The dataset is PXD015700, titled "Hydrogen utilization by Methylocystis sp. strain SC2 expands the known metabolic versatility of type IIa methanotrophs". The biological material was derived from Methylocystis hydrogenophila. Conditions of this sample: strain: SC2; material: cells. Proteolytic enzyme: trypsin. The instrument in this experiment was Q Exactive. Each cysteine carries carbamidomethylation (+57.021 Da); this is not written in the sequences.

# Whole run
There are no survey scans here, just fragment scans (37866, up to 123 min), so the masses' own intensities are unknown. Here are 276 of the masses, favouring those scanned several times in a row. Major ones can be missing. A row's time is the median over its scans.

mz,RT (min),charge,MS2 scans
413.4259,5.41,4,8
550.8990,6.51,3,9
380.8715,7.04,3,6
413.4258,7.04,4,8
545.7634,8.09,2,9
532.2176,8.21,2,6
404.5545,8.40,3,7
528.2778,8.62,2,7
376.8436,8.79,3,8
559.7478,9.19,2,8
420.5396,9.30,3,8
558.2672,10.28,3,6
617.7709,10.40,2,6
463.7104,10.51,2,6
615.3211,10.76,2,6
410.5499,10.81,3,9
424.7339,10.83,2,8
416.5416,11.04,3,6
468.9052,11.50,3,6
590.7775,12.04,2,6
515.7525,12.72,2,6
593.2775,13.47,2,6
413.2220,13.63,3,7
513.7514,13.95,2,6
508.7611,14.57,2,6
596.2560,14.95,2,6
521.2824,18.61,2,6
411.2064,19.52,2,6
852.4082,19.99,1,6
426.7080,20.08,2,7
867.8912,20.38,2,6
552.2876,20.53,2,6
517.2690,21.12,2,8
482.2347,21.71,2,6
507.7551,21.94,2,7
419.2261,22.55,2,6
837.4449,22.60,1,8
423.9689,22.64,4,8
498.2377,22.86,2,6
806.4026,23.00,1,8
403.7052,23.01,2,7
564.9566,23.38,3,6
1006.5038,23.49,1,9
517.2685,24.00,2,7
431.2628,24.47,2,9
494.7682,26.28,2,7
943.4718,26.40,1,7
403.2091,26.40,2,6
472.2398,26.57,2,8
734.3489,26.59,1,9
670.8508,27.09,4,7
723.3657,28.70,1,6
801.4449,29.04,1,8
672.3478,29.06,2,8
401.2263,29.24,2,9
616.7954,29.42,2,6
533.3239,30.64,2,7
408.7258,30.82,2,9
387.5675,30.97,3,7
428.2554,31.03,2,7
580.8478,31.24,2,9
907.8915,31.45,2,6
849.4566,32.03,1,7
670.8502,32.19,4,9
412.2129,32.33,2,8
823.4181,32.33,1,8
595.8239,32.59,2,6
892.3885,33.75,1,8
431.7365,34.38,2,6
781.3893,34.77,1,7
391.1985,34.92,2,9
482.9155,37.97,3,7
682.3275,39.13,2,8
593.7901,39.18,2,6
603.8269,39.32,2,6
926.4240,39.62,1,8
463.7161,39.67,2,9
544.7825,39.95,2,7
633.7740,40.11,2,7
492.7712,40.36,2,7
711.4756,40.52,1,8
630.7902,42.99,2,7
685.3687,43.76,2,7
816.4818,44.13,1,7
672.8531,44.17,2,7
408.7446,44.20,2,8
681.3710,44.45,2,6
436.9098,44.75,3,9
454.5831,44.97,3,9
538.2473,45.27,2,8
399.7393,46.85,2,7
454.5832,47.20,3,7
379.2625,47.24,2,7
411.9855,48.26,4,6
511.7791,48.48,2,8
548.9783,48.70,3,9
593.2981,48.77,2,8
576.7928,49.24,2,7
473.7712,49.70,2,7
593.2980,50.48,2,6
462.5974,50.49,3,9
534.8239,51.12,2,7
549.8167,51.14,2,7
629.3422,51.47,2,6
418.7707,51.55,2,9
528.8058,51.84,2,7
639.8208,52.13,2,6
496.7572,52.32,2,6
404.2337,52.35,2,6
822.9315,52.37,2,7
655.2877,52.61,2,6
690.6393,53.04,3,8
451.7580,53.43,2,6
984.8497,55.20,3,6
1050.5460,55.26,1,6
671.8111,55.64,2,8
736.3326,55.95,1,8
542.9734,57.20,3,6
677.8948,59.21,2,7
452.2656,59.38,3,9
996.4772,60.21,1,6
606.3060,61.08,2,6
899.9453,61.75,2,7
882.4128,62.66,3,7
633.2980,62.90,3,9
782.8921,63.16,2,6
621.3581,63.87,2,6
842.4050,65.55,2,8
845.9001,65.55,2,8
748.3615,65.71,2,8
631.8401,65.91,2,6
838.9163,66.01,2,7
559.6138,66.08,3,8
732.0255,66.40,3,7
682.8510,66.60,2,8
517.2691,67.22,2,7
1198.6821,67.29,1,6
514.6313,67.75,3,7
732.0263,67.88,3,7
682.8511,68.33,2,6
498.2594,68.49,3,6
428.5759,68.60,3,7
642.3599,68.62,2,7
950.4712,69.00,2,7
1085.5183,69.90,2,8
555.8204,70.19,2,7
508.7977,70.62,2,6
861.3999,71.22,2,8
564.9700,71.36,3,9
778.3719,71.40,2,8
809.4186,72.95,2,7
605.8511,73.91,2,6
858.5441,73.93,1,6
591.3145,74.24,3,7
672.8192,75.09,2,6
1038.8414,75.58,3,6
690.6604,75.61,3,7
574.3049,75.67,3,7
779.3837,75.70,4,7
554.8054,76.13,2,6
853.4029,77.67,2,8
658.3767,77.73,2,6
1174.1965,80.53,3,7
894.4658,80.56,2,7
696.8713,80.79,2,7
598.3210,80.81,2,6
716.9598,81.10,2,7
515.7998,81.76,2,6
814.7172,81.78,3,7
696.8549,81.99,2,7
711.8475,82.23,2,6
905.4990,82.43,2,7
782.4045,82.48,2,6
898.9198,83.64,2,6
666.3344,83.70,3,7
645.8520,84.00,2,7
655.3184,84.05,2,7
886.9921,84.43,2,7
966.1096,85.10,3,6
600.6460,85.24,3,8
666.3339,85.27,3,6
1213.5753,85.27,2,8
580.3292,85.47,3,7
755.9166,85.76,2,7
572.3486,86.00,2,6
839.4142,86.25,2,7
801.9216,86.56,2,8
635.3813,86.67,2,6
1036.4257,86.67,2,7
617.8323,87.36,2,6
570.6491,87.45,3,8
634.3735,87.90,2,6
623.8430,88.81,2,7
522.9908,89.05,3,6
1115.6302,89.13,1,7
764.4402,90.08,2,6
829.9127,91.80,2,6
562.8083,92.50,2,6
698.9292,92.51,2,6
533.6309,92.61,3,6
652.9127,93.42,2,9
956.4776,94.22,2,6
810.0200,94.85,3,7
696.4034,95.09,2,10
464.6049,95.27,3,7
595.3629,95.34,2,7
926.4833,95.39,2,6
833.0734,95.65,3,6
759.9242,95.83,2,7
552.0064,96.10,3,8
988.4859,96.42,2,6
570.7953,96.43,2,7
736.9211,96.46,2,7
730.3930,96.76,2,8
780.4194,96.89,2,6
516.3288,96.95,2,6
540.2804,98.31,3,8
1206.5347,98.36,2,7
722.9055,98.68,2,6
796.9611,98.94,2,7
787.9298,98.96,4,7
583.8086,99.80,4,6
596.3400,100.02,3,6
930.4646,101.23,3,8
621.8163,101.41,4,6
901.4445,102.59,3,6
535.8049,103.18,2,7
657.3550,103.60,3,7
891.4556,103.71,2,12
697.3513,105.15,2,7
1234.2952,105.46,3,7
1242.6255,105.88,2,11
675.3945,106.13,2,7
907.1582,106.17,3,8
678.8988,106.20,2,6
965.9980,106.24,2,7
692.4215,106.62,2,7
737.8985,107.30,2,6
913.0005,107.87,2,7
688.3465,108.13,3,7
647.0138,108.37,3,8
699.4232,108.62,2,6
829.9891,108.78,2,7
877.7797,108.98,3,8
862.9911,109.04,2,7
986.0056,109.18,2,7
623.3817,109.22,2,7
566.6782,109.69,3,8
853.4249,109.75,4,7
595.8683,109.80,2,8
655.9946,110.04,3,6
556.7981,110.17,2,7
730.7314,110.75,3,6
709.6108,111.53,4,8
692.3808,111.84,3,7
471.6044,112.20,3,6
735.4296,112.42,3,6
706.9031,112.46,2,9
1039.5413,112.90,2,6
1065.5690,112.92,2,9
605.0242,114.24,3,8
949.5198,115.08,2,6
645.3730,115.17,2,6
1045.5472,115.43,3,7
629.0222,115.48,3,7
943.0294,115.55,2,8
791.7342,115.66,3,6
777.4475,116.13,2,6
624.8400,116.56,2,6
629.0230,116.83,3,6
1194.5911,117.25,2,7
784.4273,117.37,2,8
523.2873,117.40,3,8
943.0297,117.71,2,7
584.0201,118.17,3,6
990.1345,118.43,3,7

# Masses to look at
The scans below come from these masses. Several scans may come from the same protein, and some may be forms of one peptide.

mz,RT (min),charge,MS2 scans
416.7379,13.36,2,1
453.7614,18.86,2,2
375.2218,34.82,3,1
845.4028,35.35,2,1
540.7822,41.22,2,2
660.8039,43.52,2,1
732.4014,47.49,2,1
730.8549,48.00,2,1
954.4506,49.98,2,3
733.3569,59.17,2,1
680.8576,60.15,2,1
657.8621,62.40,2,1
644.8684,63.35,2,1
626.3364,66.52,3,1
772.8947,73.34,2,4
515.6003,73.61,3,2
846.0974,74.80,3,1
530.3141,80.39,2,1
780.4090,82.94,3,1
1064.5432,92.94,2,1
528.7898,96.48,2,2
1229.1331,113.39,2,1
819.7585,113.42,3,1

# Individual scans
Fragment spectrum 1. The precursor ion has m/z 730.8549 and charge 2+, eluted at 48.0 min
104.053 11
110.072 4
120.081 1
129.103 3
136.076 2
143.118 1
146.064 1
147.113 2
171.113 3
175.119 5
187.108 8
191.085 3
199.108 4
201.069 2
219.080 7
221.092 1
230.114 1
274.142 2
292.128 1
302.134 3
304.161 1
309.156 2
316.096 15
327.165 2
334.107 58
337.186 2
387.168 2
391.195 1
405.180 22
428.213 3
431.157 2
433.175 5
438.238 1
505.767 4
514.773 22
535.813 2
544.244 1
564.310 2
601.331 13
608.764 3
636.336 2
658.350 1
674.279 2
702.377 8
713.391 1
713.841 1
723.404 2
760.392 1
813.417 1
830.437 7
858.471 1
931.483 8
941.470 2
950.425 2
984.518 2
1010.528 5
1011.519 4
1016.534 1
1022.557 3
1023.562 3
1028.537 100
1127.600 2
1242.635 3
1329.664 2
Fragment annotation: 175.119 [y1], 304.161 [y2], 391.195 [y3], 601.331 [y5], 702.377 [y6], 830.437 [y7], 931.483 [y8], 1028.537 [y9], 514.773 [y9 2+], 1127.600 [y10], 564.310 [y10 2+], 1242.635 [y11], 1329.664 [y12], 219.080 [b2], 334.107 [b3], 433.175 [b4], 813.417 [y7-NH3], 1010.528 [y9-H2O], 1011.519 [y9-NH3], 505.767 [y9-H2O 2+], 201.069 [b2-H2O], 316.096 [b3-H2O], 191.085 [a2], 405.180 [a4], 171.113 [int. PT-CO], 199.108 [int. PT], 230.114 [int. TQ], 302.134 [int. SDV], 309.156 [int. PTQ-H2O], 327.165 [int. PTQ], 428.213 [int. PTQT], 104.053 [imm M]
Peptide: MSDVPTQTPLSER (high, 99%)
Source protein: DNA-3-methyladenine glycosylase I (EHO51_01195, A0A3G8M0J1, Methylocystis rosea)

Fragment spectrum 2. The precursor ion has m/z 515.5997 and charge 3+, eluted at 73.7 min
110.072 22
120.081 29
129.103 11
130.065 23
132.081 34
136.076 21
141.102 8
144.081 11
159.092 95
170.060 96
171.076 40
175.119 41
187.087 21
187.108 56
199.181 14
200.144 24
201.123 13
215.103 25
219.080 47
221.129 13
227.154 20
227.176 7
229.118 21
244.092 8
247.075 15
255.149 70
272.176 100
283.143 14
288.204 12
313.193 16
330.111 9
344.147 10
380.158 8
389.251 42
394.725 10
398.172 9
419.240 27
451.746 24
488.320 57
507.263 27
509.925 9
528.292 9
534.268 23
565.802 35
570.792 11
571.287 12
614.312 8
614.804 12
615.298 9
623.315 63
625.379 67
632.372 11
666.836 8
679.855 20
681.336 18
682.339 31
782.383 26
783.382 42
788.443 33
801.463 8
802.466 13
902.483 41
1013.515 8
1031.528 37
Fragment annotation: 175.119 [y1], 288.204 [y2], 389.251 [y3], 488.320 [y4], 625.379 [y5], 313.193 [y5 2+], 788.443 [y6], 394.725 [y6 2+], 902.483 [y7], 451.746 [y7 2+], 1031.528 [y8], 565.802 [y9 2+], 623.315 [y10 2+], 679.855 [y11 2+], 1013.515 [y8-H2O], 507.263 [y8-H2O 2+], 614.312 [y10-H2O 2+], 614.804 [y10-NH3 2+], 272.176 [a2], 509.925 [parent-NH3 3+], 187.108 [int. DV-CO], 201.123 [int. VT], 215.103 [int. DV], 229.118 [int. ID], 244.092 [int. EN], 344.147 [int. DVE], 110.072 [imm H], 136.076 [imm Y], 159.092 [imm W]
Peptide: WIDVENYHVTLR (high, 99%)
Source protein: RNA 2',3'-cyclic phosphodiesterase (thpR, A0A3G8M4X6, Methylocystis rosea)
Further peaks fit a co-eluting peptide: DMTFDFPR/2 at m/z 514.73, with 247.075 [b2], 419.240 [y3], 534.268 [y4], 681.336 [y5], 782.383 [y6]

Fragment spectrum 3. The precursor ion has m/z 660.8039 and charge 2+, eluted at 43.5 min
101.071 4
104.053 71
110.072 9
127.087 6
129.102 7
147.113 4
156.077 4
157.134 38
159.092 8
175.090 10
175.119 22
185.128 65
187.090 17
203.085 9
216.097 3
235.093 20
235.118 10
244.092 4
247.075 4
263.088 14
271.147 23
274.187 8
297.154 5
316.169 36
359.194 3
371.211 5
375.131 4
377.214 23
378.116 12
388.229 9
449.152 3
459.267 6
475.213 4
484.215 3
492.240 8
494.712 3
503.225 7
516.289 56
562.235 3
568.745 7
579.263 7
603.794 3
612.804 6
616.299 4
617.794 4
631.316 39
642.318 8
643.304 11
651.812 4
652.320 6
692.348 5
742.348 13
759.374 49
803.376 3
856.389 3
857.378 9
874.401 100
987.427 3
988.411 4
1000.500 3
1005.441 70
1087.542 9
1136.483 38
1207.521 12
Fragment annotation: 175.119 [y1], 274.187 [y2], 388.229 [y3], 459.267 [y4], 516.289 [y5], 631.316 [y6], 759.374 [y7], 874.401 [y8], 1005.441 [y9], 503.225 [y9 2+], 1136.483 [y10], 568.745 [y10 2+], 1207.521 [y11], 185.128 [b2], 316.169 [b3], 562.235 [b5], 742.348 [y7-NH3], 856.389 [y8-H2O], 857.378 [y8-NH3], 987.427 [y9-H2O], 988.411 [y9-NH3], 494.712 [y9-NH3 2+], 157.134 [a2], 175.090 [int. AM-CO], 203.085 [int. AM], 216.097 [int. DQ-CO], 235.093 [int. MM-CO], 244.092 [int. DQ], 247.075 [int. MD], 263.088 [int. MM], 375.131 [int. MDQ], 378.116 [int. MMD], 449.152 [int. AMMD], 101.071 [imm Q], 104.053 [imm M]
Peptide: LAMMDQDGANVR (high, 99%)
Source protein: Tol-Pal system protein TolB (tolB, A0ABX6EGM7, Methylocystis rosea)

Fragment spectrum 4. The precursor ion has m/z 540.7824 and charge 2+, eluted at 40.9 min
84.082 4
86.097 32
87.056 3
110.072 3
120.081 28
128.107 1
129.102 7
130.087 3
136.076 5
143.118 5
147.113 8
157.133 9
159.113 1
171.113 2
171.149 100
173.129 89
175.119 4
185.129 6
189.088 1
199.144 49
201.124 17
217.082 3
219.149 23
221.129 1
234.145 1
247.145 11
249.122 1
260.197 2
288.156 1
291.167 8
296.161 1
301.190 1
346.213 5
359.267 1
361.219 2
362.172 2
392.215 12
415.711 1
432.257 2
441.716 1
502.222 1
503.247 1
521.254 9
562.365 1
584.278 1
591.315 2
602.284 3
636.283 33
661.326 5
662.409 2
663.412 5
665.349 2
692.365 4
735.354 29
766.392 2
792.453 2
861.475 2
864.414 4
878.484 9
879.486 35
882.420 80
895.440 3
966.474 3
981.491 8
Fragment annotation: 147.113 [y1], 234.145 [y2], 291.167 [y3], 392.215 [y4], 521.254 [y5], 636.283 [y6], 735.354 [y7], 882.420 [y8], 441.716 [y8 2+], 981.491 [y9], 199.144 [b2], 346.213 [b3], 129.102 [y1-H2O], 130.087 [y1-NH3], 503.247 [y5-H2O], 864.414 [y8-H2O], 171.149 [a2], 219.149 [int. VF-CO], 247.145 [int. VF], 362.172 [int. FVD], 84.082 [imm K-NH3], 120.081 [imm F]
Peptide: VVFVDETGSK (high, 99%)
Source protein: a variant or close relative of Tol-Pal system protein TolB (tolB, A0ABX6EGM7, Methylocystis rosea)

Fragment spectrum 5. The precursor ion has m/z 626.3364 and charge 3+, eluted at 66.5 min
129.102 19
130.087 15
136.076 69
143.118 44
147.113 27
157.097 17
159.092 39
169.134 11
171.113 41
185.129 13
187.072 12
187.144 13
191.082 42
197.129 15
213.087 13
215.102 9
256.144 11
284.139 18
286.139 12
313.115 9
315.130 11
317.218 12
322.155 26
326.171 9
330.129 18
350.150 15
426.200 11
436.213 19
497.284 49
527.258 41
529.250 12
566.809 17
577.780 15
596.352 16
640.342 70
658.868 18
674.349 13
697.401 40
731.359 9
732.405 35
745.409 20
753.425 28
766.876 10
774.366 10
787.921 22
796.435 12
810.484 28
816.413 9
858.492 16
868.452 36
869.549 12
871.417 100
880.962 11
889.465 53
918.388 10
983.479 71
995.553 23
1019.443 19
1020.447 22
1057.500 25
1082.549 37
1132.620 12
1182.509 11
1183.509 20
Fragment annotation: no assignments
Peptide: none found

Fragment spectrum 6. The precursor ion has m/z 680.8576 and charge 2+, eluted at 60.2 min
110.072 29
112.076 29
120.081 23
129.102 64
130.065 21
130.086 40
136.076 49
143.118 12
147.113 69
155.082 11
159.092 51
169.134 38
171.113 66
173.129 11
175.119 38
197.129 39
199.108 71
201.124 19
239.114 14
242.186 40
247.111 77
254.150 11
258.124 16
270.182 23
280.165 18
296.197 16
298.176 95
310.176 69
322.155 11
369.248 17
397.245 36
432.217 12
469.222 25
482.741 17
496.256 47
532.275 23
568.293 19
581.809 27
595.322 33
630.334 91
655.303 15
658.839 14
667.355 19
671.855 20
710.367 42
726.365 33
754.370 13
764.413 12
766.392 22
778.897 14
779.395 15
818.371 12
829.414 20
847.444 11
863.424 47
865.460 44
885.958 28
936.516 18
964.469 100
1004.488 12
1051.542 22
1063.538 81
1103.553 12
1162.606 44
Fragment annotation: 147.113 [y1], 310.176 [y2], 496.256 [y3], 595.322 [y4], 726.365 [y5], 863.424 [y6], 432.217 [y6 2+], 964.469 [y7], 482.741 [y7 2+], 1063.538 [y8], 532.275 [y8 2+], 1162.606 [y9], 581.809 [y9 2+], 630.334 [y10 2+], 199.108 [b2], 298.176 [b3], 397.245 [b4], 766.392 [b7], 865.460 [b8], 1051.542 [b9], 129.102 [y1-H2O], 130.086 [y1-NH3], 280.165 [b3-H2O], 847.444 [b8-H2O], 171.113 [a2], 270.182 [a3], 369.248 [a4], 671.855 [parent-H2O 2+], 169.134 [int. PV-CO], 173.129 [int. VT-CO], 197.129 [int. PV], 201.124 [int. VT], 239.114 [int. TH], 296.197 [int. PVV], 469.222 [int. VTHM], 110.072 [imm H], 136.076 [imm Y], 159.092 [imm W]
Peptide: TPVVTHMVWYK (high, 99%)
Source protein: Insulinase family protein (F7D13_11100, A0ABX6EIF4, Methylocystis rosea)

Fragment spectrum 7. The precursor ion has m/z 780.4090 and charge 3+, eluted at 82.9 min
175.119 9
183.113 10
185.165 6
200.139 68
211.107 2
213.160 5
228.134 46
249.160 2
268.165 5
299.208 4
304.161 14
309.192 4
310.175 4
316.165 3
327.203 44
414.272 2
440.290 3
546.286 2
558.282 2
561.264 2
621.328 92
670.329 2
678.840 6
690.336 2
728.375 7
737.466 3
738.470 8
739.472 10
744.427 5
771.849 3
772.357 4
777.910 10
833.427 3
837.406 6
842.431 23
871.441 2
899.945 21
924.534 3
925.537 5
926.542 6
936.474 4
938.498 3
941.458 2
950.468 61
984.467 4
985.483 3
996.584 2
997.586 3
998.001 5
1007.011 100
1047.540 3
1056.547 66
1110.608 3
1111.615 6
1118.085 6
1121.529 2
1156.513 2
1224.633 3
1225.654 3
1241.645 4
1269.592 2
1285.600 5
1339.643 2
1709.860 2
Fragment annotation: 175.119 [y1], 304.161 [y2], 546.286 [y4], 744.427 [y6], 1241.645 [y10], 621.328 [y10 2+], 678.840 [y11 2+], 728.375 [y12 2+], 777.910 [y13 2+], 842.431 [y14 2+], 899.945 [y15 2+], 950.468 [y16 2+], 1007.011 [y17 2+], 1056.547 [y18 2+], 228.134 [b2], 327.203 [b3], 440.290 [b4], 1224.633 [y10-NH3], 1339.643 [y11-NH3], 670.329 [y11-NH3 2+], 833.427 [y14-H2O 2+], 941.458 [y16-H2O 2+], 998.001 [y17-H2O 2+], 1047.540 [y18-H2O 2+], 211.107 [b2-NH3], 309.192 [b3-H2O], 310.175 [b3-NH3], 200.139 [a2], 299.208 [a3], 185.165 [int. LV-CO], 213.160 [int. LV]
Peptide: NLVLTDEVVDPERDVVLEER (high, 99%)
Source protein: Insulinase family protein (F7D13_11100, A0ABX6EIF4, Methylocystis rosea)

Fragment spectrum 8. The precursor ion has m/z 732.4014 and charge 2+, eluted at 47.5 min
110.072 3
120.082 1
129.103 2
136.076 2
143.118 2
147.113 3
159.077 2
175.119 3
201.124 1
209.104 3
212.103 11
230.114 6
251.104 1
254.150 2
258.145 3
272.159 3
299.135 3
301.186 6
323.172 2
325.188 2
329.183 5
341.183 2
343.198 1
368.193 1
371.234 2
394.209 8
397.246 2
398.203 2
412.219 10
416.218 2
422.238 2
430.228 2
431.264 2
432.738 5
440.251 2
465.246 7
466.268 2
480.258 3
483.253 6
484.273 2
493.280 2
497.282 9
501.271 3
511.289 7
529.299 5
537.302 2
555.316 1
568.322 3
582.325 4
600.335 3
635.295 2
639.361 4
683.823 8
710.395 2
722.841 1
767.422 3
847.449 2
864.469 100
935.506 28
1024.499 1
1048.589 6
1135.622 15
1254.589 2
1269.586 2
Fragment annotation: 175.119 [y1], 497.282 [y5], 568.322 [y6], 639.361 [y7], 710.395 [y8], 767.422 [y9], 864.469 [y10], 432.738 [y10 2+], 935.506 [y11], 1048.589 [y12], 1135.622 [y13], 159.077 [b2], 230.114 [b3], 329.183 [b4], 416.218 [b5], 529.299 [b6], 600.335 [b7], 480.258 [y5-NH3], 847.449 [y10-NH3], 212.103 [b3-H2O], 398.203 [b5-H2O], 511.289 [b6-H2O], 582.325 [b7-H2O], 301.186 [a4], 201.124 [int. SL], 254.150 [int. SLA-H2O], 258.145 [int. SAV], 272.159 [int. SLA], 323.172 [int. APGP], 368.193 [int. PGAAA], 465.246 [int. PGAAAP]
Peptide: ASAVSLAPGAAAPGPAR (high, 99%)
Source protein: Insulinase family protein (F7D13_11100, A0ABX6EIF4, Methylocystis rosea)

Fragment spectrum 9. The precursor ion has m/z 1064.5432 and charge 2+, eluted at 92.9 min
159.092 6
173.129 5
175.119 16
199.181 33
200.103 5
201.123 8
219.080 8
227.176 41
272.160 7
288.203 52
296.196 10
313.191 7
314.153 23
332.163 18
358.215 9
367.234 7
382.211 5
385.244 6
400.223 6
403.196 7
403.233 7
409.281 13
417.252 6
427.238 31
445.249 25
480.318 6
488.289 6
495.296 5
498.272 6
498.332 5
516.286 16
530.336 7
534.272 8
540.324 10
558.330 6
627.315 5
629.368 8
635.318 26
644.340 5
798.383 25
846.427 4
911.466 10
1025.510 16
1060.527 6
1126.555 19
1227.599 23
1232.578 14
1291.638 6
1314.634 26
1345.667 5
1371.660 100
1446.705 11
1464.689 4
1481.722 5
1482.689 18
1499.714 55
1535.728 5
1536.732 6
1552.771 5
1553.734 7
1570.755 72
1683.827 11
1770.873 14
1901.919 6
Fragment annotation: 175.119 [y1], 288.203 [y2], 403.233 [y3], 534.272 [y4], 635.318 [y5], 798.383 [y6], 911.466 [y7], 1025.510 [y8], 1126.555 [y9], 1227.599 [y10], 1314.634 [y11], 1371.660 [y12], 1499.714 [y13], 1570.755 [y14], 1683.827 [y15], 1770.873 [y16], 1901.919 [y17], 227.176 [b2], 358.215 [b3], 445.249 [b4], 558.330 [b5], 629.368 [b6], 1481.722 [y13-H2O], 1482.689 [y13-NH3], 1553.734 [y14-NH3], 427.238 [b4-H2O], 540.324 [b5-H2O], 199.181 [a2], 417.252 [a4], 530.336 [a5], 173.129 [int. SL-CO], 200.103 [int. AQ], 201.123 [int. SL], 219.080 [int. MS], 272.160 [int. SLA], 314.153 [int. IMS-H2O], 332.163 [int. IMS]
Peptide: IIMSLAQGSTTNLYTMDLR (high, 99%)
Source protein: Tol-Pal system protein TolB (tolB, A0ABX6EGM7, Methylocystis rosea)

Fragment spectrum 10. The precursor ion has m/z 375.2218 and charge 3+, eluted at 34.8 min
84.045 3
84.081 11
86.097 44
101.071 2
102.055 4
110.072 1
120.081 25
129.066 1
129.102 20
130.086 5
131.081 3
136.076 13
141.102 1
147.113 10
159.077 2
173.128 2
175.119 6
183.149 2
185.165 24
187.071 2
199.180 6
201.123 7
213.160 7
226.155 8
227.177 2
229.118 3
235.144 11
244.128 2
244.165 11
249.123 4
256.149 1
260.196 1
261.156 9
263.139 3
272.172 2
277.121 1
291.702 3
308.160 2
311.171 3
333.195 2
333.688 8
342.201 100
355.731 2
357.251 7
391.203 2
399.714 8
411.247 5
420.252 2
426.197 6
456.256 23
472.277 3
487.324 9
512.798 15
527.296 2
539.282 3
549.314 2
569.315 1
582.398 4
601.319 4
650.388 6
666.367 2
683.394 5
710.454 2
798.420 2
Fragment annotation: 175.119 [y1], 272.172 [y2], 683.394 [y6], 342.201 [y6 2+], 798.420 [y7], 399.714 [y7 2+], 456.256 [y8 2+], 512.798 [y9 2+], 213.160 [b2], 411.247 [y3-NH3], 569.315 [y5-NH3], 666.367 [y6-NH3], 333.195 [y6-H2O 2+], 333.688 [y6-NH3 2+], 391.203 [y7-NH3 2+], 185.165 [a2], 131.081 [int. AS-CO], 159.077 [int. AS], 199.180 [int. LI-CO], 201.123 [int. ID-CO], 227.177 [int. LI], 229.118 [int. ID], 86.097 [imm L/I]
Peptide: VLIDPASRPR (fairly high, 90%)
Source protein: Iron-sulfur cluster assembly accessory protein (EHO51_16905, A0A3G8M9V1, Methylocystis rosea)

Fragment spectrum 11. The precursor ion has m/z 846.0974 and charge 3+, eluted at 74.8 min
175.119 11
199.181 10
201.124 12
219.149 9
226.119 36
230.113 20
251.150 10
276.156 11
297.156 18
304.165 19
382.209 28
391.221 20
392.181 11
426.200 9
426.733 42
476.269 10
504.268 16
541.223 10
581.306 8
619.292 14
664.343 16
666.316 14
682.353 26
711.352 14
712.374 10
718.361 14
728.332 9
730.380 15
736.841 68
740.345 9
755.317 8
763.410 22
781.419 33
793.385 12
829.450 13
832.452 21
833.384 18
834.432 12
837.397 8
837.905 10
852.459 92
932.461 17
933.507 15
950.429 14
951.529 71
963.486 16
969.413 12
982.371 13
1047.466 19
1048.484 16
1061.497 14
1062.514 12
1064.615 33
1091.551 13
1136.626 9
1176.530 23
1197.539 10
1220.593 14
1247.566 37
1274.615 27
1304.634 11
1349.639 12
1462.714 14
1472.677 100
Fragment annotation: 276.156 [y2], 504.268 [y4], 619.292 [y5], 718.361 [y6], 833.384 [y7], 932.461 [y8], 1176.530 [y10], 1247.566 [y11], 1472.677 [y13], 736.841 [y13 2+], 793.385 [y14 2+], 251.150 [b2], 581.306 [b6], 682.353 [b7], 781.419 [b8], 852.459 [b9], 426.733 [b9 2+], 951.529 [b10], 476.269 [b10 2+], 1064.615 [b11], 728.332 [y13-NH3 2+], 664.343 [b7-H2O], 763.410 [b8-H2O], 382.209 [b8-H2O 2+], 933.507 [b10-H2O], 201.124 [int. TV], 226.119 [int. PQ], 230.113 [int. SAA], 297.156 [int. PQA], 426.200 [int. PQAE], 541.223 [int. PQAED]
Peptide: IHTSAATVAVLPQAEDVDVDIDEK (high, 98%)
Source protein: Peptide chain release factor 1 (prfA, A0ABX6EL15, Methylocystis rosea)

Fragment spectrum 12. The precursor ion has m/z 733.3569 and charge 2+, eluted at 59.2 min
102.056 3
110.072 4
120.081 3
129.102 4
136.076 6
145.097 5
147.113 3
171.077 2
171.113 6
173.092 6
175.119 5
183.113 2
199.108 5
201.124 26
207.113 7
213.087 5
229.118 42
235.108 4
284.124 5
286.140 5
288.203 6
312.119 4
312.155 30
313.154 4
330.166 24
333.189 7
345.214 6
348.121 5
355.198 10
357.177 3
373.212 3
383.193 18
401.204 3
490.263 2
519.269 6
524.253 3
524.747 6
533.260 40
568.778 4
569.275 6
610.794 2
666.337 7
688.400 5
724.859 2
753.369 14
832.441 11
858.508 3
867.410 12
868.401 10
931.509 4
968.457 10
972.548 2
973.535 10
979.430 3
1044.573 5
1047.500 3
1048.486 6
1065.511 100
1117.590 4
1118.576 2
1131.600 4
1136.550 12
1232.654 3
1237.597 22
Fragment annotation: 175.119 [y1], 333.189 [y3], 519.269 [y4], 666.337 [y5], 753.369 [y6], 867.410 [y7], 968.457 [y8], 1065.511 [y9], 533.260 [y9 2+], 1136.550 [y10], 568.778 [y10 2+], 1237.597 [y11], 229.118 [b2], 330.166 [b3], 401.204 [b4], 1047.500 [y9-H2O], 1048.486 [y9-NH3], 524.253 [y9-H2O 2+], 524.747 [y9-NH3 2+], 610.794 [y11-NH3 2+], 312.155 [b3-H2O], 383.193 [b4-H2O], 201.124 [a2], 373.212 [a4], 145.097 [int. TA-CO], 171.113 [int. PT-CO], 173.092 [int. TA], 199.108 [int. PT], 207.113 [int. SF-CO], 235.108 [int. SF], 102.056 [imm E], 120.081 [imm F], 569.275 [y10 2+ 13C]
Peptide: VETAPTNSFWGTR (high, 99%)
Source protein: VOC family protein (EHO51_07545, A0A3G8M3Q7, Methylocystis rosea)

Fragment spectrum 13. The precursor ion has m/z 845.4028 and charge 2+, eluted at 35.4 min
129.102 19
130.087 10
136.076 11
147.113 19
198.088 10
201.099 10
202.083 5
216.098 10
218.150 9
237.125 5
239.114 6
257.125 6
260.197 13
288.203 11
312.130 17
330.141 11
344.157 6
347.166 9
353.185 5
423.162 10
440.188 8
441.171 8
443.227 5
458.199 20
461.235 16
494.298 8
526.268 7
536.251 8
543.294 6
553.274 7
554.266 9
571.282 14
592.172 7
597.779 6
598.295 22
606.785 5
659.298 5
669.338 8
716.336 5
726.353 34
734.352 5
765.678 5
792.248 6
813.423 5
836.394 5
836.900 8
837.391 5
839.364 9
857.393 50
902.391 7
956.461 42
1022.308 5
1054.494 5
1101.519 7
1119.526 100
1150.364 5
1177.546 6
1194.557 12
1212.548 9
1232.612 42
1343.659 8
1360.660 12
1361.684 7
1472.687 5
Fragment annotation: 147.113 [y1], 218.150 [y2], 461.235 [y5], 598.295 [y6], 669.338 [y7], 726.353 [y8], 857.393 [y9], 956.461 [y10], 1119.526 [y11], 1232.612 [y12], 1360.660 [y13], 202.083 [b3], 330.141 [b4], 458.199 [b5], 571.282 [b6], 734.352 [b7], 129.102 [y1-H2O], 130.087 [y1-NH3], 443.227 [y5-H2O], 1101.519 [y11-H2O], 312.130 [b4-H2O], 440.188 [b5-H2O], 441.171 [b5-NH3], 553.274 [b6-H2O], 716.336 [b7-H2O], 1212.548 [b12-NH3], 836.394 [parent-H2O 2+], 836.900 [parent-NH3 2+], 198.088 [int. SQ-H2O], 216.098 [int. SQ], 257.125 [int. QQ], 344.157 [int. SQQ], 136.076 [imm Y]
Peptide: GGSQQIYVMGAHGGEAK (high, 99%)
Source protein: Tol-Pal system protein TolB (tolB, A0ABX6EGM7, Methylocystis rosea)

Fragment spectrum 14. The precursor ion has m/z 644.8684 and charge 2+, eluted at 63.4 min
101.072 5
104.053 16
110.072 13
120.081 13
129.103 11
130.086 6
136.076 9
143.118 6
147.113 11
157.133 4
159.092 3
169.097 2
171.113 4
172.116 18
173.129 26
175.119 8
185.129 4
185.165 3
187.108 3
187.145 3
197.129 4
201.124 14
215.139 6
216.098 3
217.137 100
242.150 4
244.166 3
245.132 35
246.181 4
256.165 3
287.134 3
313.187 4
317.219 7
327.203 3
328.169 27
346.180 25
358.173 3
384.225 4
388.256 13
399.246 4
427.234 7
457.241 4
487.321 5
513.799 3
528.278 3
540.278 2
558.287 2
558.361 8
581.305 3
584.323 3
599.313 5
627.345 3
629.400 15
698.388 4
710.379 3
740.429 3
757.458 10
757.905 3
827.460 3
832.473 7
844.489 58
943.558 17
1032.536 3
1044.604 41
Fragment annotation: 147.113 [y1], 246.181 [y2], 317.219 [y3], 388.256 [y4], 487.321 [y5], 558.361 [y6], 629.400 [y7], 757.458 [y8], 844.489 [y9], 943.558 [y10], 1044.604 [y11], 245.132 [b2], 346.180 [b3], 129.103 [y1-H2O], 130.086 [y1-NH3], 740.429 [y8-NH3], 827.460 [y9-NH3], 513.799 [y11-H2O 2+], 328.169 [b3-H2O], 427.234 [b4-H2O], 217.137 [a2], 143.118 [int. AV-CO], 169.097 [int. VS-H2O], 171.113 [int. AV], 173.129 [int. TV-CO], 187.108 [int. VS], 187.145 [int. IT-CO], 197.129 [int. IT-H2O], 201.124 [int. TV], 215.139 [int. IT], 216.098 [int. SQ], 242.150 [int. AAV], 287.134 [int. SQA], 313.187 [int. AAVA], 358.173 [int. SQAA], 101.072 [imm Q], 104.053 [imm M]
Peptide: MITVSQAAVAAVK (high, 99%)
Source protein: Iron-sulfur cluster assembly accessory protein (EHO51_16905, A0A3G8M9V1, Methylocystis rosea)

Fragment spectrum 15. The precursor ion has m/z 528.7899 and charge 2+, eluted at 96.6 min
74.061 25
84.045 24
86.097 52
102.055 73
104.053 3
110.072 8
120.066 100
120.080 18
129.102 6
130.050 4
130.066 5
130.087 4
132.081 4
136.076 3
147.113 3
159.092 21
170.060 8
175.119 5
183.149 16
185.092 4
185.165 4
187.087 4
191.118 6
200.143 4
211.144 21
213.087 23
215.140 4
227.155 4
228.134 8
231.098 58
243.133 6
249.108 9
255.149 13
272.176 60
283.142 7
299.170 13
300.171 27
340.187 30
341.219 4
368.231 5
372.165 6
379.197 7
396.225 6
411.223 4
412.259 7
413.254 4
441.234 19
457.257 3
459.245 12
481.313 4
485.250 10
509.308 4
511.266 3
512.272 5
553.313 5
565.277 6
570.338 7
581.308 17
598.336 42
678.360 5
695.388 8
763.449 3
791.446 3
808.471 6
Fragment annotation: 120.066 [y1], 249.108 [y2], 459.245 [y4], 300.171 [b2], 413.254 [b3], 598.336 [b5], 695.388 [b6], 808.471 [b7], 102.055 [y1-H2O], 231.098 [y2-H2O], 441.234 [y4-H2O], 512.272 [y5-H2O], 581.308 [b5-NH3], 678.360 [b6-NH3], 791.446 [b7-NH3], 272.176 [a2], 570.338 [a5], 183.149 [int. PL-CO], 211.144 [int. PL], 215.140 [int. LE-CO], 228.134 [int. LN], 243.133 [int. LE], 283.142 [int. NAP], 299.170 [int. LNA], 340.187 [int. PLE], 341.219 [int. ILN], 396.225 [int. LNAP], 411.223 [int. APLE], 412.259 [int. ILNA], 74.061 [imm T], 84.045 [imm E-H2O], 86.097 [imm L/I], 159.092 [imm W]
Peptide: WILNAPLET (high, 99%)
Source protein: VOC family protein (EHO51_07545, A0A3G8M3Q7, Methylocystis rosea)

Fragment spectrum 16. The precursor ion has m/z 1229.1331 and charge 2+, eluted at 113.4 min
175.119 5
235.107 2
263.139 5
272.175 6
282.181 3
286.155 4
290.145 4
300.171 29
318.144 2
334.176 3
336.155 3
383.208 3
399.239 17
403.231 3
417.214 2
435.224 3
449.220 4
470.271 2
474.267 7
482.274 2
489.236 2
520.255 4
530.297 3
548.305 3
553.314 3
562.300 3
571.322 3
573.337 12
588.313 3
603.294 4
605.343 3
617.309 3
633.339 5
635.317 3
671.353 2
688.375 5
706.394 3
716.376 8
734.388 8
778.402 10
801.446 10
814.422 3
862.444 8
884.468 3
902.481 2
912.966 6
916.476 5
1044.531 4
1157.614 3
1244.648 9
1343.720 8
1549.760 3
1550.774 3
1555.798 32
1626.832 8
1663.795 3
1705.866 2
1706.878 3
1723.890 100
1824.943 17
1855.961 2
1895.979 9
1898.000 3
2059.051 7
Fragment annotation: 175.119 [y1], 290.145 [y2], 403.231 [y3], 474.267 [y4], 573.337 [y5], 801.446 [y7], 916.476 [y8], 1044.531 [y9], 1157.614 [y10], 1244.648 [y11], 1343.720 [y12], 1555.798 [y14], 778.402 [y14 2+], 1626.832 [y15], 1723.890 [y16], 862.444 [y16 2+], 1824.943 [y17], 912.966 [y17 2+], 1895.979 [y18], 2059.051 [y19], 300.171 [b2], 399.239 [b3], 562.300 [b4], 633.339 [b5], 734.388 [b6], 902.481 [b8], 1705.866 [y16-H2O], 1706.878 [y16-NH3], 716.376 [b6-H2O], 884.468 [b8-H2O], 272.175 [a2], 605.343 [a5], 706.394 [a6], 235.107 [int. YA], 263.139 [int. VY], 286.155 [int. WV], 318.144 [int. YAT-H2O], 334.176 [int. VYA], 336.155 [int. YAT], 435.224 [int. VYAT], 449.220 [int. WVY], 520.255 [int. WVYA]
Peptide: LWVYATPAPDVSLQDLDVAIDR (high, 99%)
Source protein: Insulinase family protein (F7D13_11100, A0ABX6EIF4, Methylocystis rosea)

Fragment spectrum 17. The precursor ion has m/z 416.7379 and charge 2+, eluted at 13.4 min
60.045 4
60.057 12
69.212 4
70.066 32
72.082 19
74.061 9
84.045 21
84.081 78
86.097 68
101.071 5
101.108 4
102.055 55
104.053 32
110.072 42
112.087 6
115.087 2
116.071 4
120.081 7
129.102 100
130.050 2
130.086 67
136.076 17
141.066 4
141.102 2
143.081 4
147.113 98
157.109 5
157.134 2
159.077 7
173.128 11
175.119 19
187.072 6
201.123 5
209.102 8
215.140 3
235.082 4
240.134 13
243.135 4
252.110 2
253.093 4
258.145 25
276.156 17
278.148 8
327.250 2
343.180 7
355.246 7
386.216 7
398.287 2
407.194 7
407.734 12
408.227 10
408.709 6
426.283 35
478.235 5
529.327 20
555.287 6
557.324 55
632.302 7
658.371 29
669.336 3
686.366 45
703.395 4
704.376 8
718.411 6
Fragment annotation: 147.113 [y1], 276.156 [y2], 407.194 [y3], 478.235 [y4], 355.246 [b3], 426.283 [b4], 557.324 [b5], 686.366 [b6], 129.102 [y1-H2O], 130.086 [y1-NH3], 258.145 [y2-H2O], 669.336 [b6-NH3], 327.250 [a3], 398.287 [a4], 529.327 [a5], 658.371 [a6], 407.734 [parent-H2O 2+], 408.227 [parent-NH3 2+], 72.082 [imm V], 84.045 [imm E-H2O], 84.081 [imm K-NH3], 101.108 [imm K], 102.055 [imm E], 104.053 [imm M], 112.087 [imm R-NH3]
Peptide: RVVAMEK (high, 98%)
Source protein: Ribosome-binding ATPase YchF (ychF, A0A3G8M292, Methylocystis rosea)

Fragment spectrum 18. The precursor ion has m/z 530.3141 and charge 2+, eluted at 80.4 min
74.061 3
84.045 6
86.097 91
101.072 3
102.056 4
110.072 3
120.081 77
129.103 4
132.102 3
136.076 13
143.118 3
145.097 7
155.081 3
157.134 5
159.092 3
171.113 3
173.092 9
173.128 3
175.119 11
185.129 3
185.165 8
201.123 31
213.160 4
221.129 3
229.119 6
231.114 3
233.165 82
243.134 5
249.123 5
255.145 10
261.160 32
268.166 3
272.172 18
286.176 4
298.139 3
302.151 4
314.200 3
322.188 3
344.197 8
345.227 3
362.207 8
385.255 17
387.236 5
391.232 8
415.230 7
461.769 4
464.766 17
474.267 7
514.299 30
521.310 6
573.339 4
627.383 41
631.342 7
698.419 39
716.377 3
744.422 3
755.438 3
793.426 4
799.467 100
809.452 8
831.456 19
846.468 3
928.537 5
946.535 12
Fragment annotation: 175.119 [y1], 272.172 [y2], 385.255 [y3], 514.299 [y4], 627.383 [y5], 698.419 [y6], 799.467 [y7], 946.535 [y8], 261.160 [b2], 362.207 [b3], 255.145 [y2-NH3], 391.232 [y7-H2O 2+], 464.766 [y8-H2O 2+], 344.197 [b3-H2O], 415.230 [b4-H2O], 233.165 [a2], 521.310 [parent-H2O 2+], 145.097 [int. TA-CO], 155.081 [int. TA-H2O], 157.134 [int. AL-CO], 173.092 [int. TA], 185.129 [int. AL], 221.129 [int. FT-CO], 231.114 [int. FT-H2O], 243.134 [int. LE], 249.123 [int. FT], 268.166 [int. TAL-H2O], 286.176 [int. TAL], 74.061 [imm T], 84.045 [imm E-H2O], 86.097 [imm L/I], 102.056 [imm E], 120.081 [imm F]
Peptide: LFTALEIPR (high, 99%)
Source protein: RNA 2',3'-cyclic phosphodiesterase (thpR, A0A3G8M4X6, Methylocystis rosea)

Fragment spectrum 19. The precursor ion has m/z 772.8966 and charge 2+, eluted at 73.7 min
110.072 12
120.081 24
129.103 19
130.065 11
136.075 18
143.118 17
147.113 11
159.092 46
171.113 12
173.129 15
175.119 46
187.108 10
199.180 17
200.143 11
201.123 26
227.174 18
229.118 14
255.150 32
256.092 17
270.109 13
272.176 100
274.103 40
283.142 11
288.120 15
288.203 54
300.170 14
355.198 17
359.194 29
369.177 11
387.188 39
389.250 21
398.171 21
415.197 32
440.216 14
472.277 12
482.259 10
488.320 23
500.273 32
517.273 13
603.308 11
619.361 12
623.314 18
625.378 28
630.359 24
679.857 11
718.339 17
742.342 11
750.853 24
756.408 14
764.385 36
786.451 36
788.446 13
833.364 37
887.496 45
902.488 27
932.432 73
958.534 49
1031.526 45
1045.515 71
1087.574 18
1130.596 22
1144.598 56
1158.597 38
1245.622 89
Same neutral mass as scan 2, in a different charge state and at about the same time. Shared peaks include that scan's y3, y4, y5, y6, y7, y8, y10 2+ and y11 2+.
Fragment annotation: 175.119 [y1], 288.203 [y2], 389.250 [y3], 488.320 [y4], 625.378 [y5], 788.446 [y6], 902.488 [y7], 1031.526 [y8], 1130.596 [y9], 1245.622 [y10], 623.314 [y10 2+], 679.857 [y11 2+], 300.170 [b2], 415.197 [b3], 272.176 [a2], 764.385 [parent-NH3 2+], 110.072 [imm H], 136.075 [imm Y], 159.092 [imm W]
Peptide: WIDVENYHVTLR (high, 99%)
Source protein: RNA 2',3'-cyclic phosphodiesterase (thpR, A0A3G8M4X6, Methylocystis rosea)
Further peaks fit a co-eluting peptide: ASDILIVDDEADIR/2 at m/z 772.89, with 274.103 [b3], 387.188 [b4], 500.273 [b5], 603.308 [y5], 718.339 [y6], 833.364 [y7], 932.432 [y8], 1045.515 [y9], 1158.597 [y10]

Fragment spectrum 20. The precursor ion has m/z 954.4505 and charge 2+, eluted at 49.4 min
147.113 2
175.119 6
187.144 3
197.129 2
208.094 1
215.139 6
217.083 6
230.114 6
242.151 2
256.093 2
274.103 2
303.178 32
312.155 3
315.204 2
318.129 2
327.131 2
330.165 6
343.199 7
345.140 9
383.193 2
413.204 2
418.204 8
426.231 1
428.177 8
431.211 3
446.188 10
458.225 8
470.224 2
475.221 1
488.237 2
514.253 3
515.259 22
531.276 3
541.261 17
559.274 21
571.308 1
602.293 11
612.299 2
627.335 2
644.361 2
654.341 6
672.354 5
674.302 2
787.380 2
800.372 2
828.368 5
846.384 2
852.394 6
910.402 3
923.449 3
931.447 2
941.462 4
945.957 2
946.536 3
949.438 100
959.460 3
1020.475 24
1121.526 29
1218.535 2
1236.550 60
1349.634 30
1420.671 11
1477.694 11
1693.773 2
Fragment annotation: 175.119 [y1], 303.178 [y3], 418.204 [y4], 515.259 [y5], 602.293 [y6], 852.394 [y8], 949.438 [y9], 475.221 [y9 2+], 1020.475 [y10], 1121.526 [y11], 1236.550 [y12], 1349.634 [y13], 1420.671 [y14], 1477.694 [y15], 1693.773 [y17], 215.139 [b2], 330.165 [b3], 431.211 [b4], 488.237 [b5], 559.274 [b6], 672.354 [b7], 787.380 [b8], 959.460 [b10], 1218.535 [y12-H2O], 197.129 [b2-H2O], 312.155 [b3-H2O], 413.204 [b4-H2O], 470.224 [b5-H2O], 541.261 [b6-H2O], 654.341 [b7-H2O], 941.462 [b10-H2O], 187.144 [a2], 531.276 [a6], 644.361 [a7], 217.083 [int. TD], 230.114 [int. TGA], 242.151 [int. GAI], 256.093 [int. DTG-H2O], 274.103 [int. DTG], 318.129 [int. TDT], 343.199 [int. TGAI], 345.140 [int. DTGA]
Peptide: LTDTGAIDTAPSYSPDGAR (high, 99%)
Source protein: Tol-Pal system protein TolB (tolB, A0ABX6EGM7, Methylocystis rosea)

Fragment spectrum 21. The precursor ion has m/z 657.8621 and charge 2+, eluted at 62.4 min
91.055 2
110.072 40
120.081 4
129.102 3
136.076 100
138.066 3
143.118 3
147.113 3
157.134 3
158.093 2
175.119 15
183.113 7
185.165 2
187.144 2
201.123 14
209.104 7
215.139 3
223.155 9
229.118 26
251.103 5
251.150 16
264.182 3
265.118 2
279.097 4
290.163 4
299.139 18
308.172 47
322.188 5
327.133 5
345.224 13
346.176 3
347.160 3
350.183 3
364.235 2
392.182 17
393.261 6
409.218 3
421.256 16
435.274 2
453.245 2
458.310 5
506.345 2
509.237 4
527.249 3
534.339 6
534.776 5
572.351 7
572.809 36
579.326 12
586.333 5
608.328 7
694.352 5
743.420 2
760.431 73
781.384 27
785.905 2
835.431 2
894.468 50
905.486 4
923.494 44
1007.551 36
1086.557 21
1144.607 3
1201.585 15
Fragment annotation: 175.119 [y1], 409.218 [y3], 579.326 [y5], 694.352 [y6], 781.384 [y7], 894.468 [y8], 1007.551 [y9], 1144.607 [y10], 572.809 [y10 2+], 608.328 [y11 2+], 308.172 [b3], 421.256 [b4], 534.339 [b5], 158.093 [y1-NH3], 290.163 [b3-H2O], 143.118 [a2], 393.261 [a4], 506.345 [a5], 322.188 [int. AHL], 364.235 [int. HLL], 435.274 [int. AHLL], 110.072 [imm H], 120.081 [imm F]
Peptide: VAHLLSDAVFSR (high, 98%)
Source protein: Tol-Pal system protein TolB (tolB, A0ABX6EGM7, Methylocystis rosea)
Further peaks fit a co-eluting peptide: LDYYTSNIGLR/2 at m/z 657.84, with 229.118 [b2], 345.224 [y3], 392.182 [b3], 458.310 [y4], 572.351 [y5], 760.431 [y7], 923.494 [y8], 1086.557 [y9], 1201.585 [y10]

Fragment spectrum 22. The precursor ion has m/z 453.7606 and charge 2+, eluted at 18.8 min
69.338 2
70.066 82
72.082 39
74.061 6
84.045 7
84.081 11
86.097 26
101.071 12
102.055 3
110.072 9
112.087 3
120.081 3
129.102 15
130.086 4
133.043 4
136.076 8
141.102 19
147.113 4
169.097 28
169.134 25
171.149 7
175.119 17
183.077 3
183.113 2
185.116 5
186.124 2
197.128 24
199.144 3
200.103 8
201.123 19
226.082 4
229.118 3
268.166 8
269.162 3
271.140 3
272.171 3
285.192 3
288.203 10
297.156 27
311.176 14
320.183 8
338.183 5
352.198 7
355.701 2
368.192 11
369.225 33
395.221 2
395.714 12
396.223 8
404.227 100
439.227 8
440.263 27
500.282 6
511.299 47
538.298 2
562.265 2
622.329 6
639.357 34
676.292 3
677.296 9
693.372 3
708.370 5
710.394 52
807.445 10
Fragment annotation: 175.119 [y1], 272.171 [y2], 369.225 [y3], 440.263 [y4], 511.299 [y5], 639.357 [y6], 320.183 [y6 2+], 710.394 [y7], 355.701 [y7 2+], 807.445 [y8], 404.227 [y8 2+], 197.128 [b2], 268.166 [b3], 396.223 [b4], 538.298 [b6], 352.198 [y3-NH3], 622.329 [y6-NH3], 693.372 [y7-NH3], 395.714 [y8-NH3 2+], 169.134 [a2], 141.102 [int. PA-CO], 169.097 [int. PA], 200.103 [int. AQ], 271.140 [int. AQA], 297.156 [int. PAQ], 368.192 [int. PAQA], 439.227 [int. PAQAA], 70.066 [imm P], 72.082 [imm V], 84.045 [imm Q-NH3], 101.071 [imm Q], 112.087 [imm R-NH3]
Peptide: VPAQAAPPR (high, 99%)
Source protein: Insulinase family protein (F7D13_11100, A0ABX6EIF4, Methylocystis rosea)

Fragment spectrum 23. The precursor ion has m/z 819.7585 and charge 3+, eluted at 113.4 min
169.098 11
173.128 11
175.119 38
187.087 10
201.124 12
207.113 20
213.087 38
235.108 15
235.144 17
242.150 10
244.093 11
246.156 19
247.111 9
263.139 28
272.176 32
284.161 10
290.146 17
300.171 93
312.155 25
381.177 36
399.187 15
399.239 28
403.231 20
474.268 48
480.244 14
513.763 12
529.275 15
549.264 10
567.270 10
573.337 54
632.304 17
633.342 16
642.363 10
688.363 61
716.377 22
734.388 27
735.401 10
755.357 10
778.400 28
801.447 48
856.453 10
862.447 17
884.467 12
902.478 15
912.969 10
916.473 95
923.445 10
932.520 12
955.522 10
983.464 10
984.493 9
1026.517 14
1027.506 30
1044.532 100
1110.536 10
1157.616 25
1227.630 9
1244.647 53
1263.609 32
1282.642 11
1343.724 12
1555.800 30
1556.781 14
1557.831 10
Same neutral mass as scan 16, at another charge and at about the same time. The peaks in common include that scan's y9, y10, y11, y12, y14, y14 2+, y16 2+ and y17 2+.
Fragment annotation: 175.119 [y1], 290.146 [y2], 403.231 [y3], 474.268 [y4], 573.337 [y5], 688.363 [y6], 801.447 [y7], 916.473 [y8], 1044.532 [y9], 1157.616 [y10], 1244.647 [y11], 1343.724 [y12], 1555.800 [y14], 778.400 [y14 2+], 862.447 [y16 2+], 912.969 [y17 2+], 300.171 [b2], 399.239 [b3], 633.342 [b5], 734.388 [b6], 902.478 [b8], 1026.517 [y9-H2O], 1027.506 [y9-NH3], 513.763 [y9-H2O 2+], 1227.630 [y11-NH3], 716.377 [b6-H2O], 884.467 [b8-H2O], 1282.642 [b12-H2O], 272.176 [a2], 169.098 [int. PA], 173.128 [int. SL-CO], 201.124 [int. SL], 207.113 [int. YA-CO], 213.087 [int. PD], 235.108 [int. YA], 235.144 [int. VY-CO], 242.150 [int. LQ], 244.093 [int. QD], 263.139 [int. VY], 312.155 [int. PDV], 381.177 [int. PAPD], 399.187 [int. PDVS], 480.244 [int. PAPDV]
Peptide: LWVYATPAPDVSLQDLDVAIDR (high, 99%)
Source protein: Insulinase family protein (F7D13_11100, A0ABX6EIF4, Methylocystis rosea)

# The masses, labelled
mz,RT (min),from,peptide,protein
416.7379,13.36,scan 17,RVVAMEK,ychF
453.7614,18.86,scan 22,VPAQAAPPR,Insulinase family protein (A0ABX6EIF4)
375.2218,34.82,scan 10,VLIDPASRPR,Iron-sulfur cluster assembly accessory protein (A0A3G8M9V1)
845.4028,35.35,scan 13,GGSQQIYVMGAHGGEAK,tolB
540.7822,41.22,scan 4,VVFVDETGSK,a variant or close relative of tolB
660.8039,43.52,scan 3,LAMMDQDGANVR,tolB
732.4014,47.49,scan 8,ASAVSLAPGAAAPGPAR,Insulinase family protein (A0ABX6EIF4)
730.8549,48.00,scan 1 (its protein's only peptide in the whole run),MSDVPTQTPLSER,DNA-3-methyladenine glycosylase I (A0A3G8M0J1) (rests on one peptide)
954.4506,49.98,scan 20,LTDTGAIDTAPSYSPDGAR,tolB
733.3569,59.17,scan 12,VETAPTNSFWGTR,VOC family protein (A0A3G8M3Q7)
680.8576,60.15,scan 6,TPVVTHMVWYK,Insulinase family protein (A0ABX6EIF4)
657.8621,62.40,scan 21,VAHLLSDAVFSR,tolB
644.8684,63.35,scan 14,MITVSQAAVAAVK,Iron-sulfur cluster assembly accessory protein (A0A3G8M9V1)
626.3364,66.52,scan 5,unlabelled,-
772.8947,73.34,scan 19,WIDVENYHVTLR,thpR
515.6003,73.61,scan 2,WIDVENYHVTLR,thpR
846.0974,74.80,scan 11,IHTSAATVAVLPQAEDVDVDIDEK,prfA
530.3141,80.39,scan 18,LFTALEIPR,thpR
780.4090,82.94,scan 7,NLVLTDEVVDPERDVVLEER,Insulinase family protein (A0ABX6EIF4)
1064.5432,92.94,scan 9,IIMSLAQGSTTNLYTMDLR,tolB
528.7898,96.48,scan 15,WILNAPLET,VOC family protein (A0A3G8M3Q7)
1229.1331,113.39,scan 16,LWVYATPAPDVSLQDLDVAIDR,Insulinase family protein (A0ABX6EIF4)
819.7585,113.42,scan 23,LWVYATPAPDVSLQDLDVAIDR,Insulinase family protein (A0ABX6EIF4)

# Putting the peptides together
- Scans 2, 18 and 19: 2 peptides of RNA 2',3'-cyclic phosphodiesterase (thpR, A0A3G8M4X6, Methylocystis rosea). These scans cover residues 4-12 and 30-41 of its 189 residues.
- Scans 3, 4, 9, 13, 20 and 21: 6 peptides of Tol-Pal system protein TolB (tolB, A0ABX6EGM7, Methylocystis rosea) or of its close relatives.
- Scans 6, 7, 8, 16, 22 and 23: 5 peptides of Insulinase family protein (F7D13_11100, A0ABX6EIF4, Methylocystis rosea). These scans cover residues 7-23, 45-55, 132-151, 233-241 and 331-352 of its 441 residues.
- Scans 10 and 14: 2 peptides of Iron-sulfur cluster assembly accessory protein (EHO51_16905, A0A3G8M9V1, Methylocystis rosea). These scans cover residues 1-13 and 62-71 of its 106 residues.
- Scans 12 and 15: 2 peptides of VOC family protein (EHO51_07545, A0A3G8M3Q7, Methylocystis rosea). These scans cover residues 105-117 and 129-137 of its 137 residues.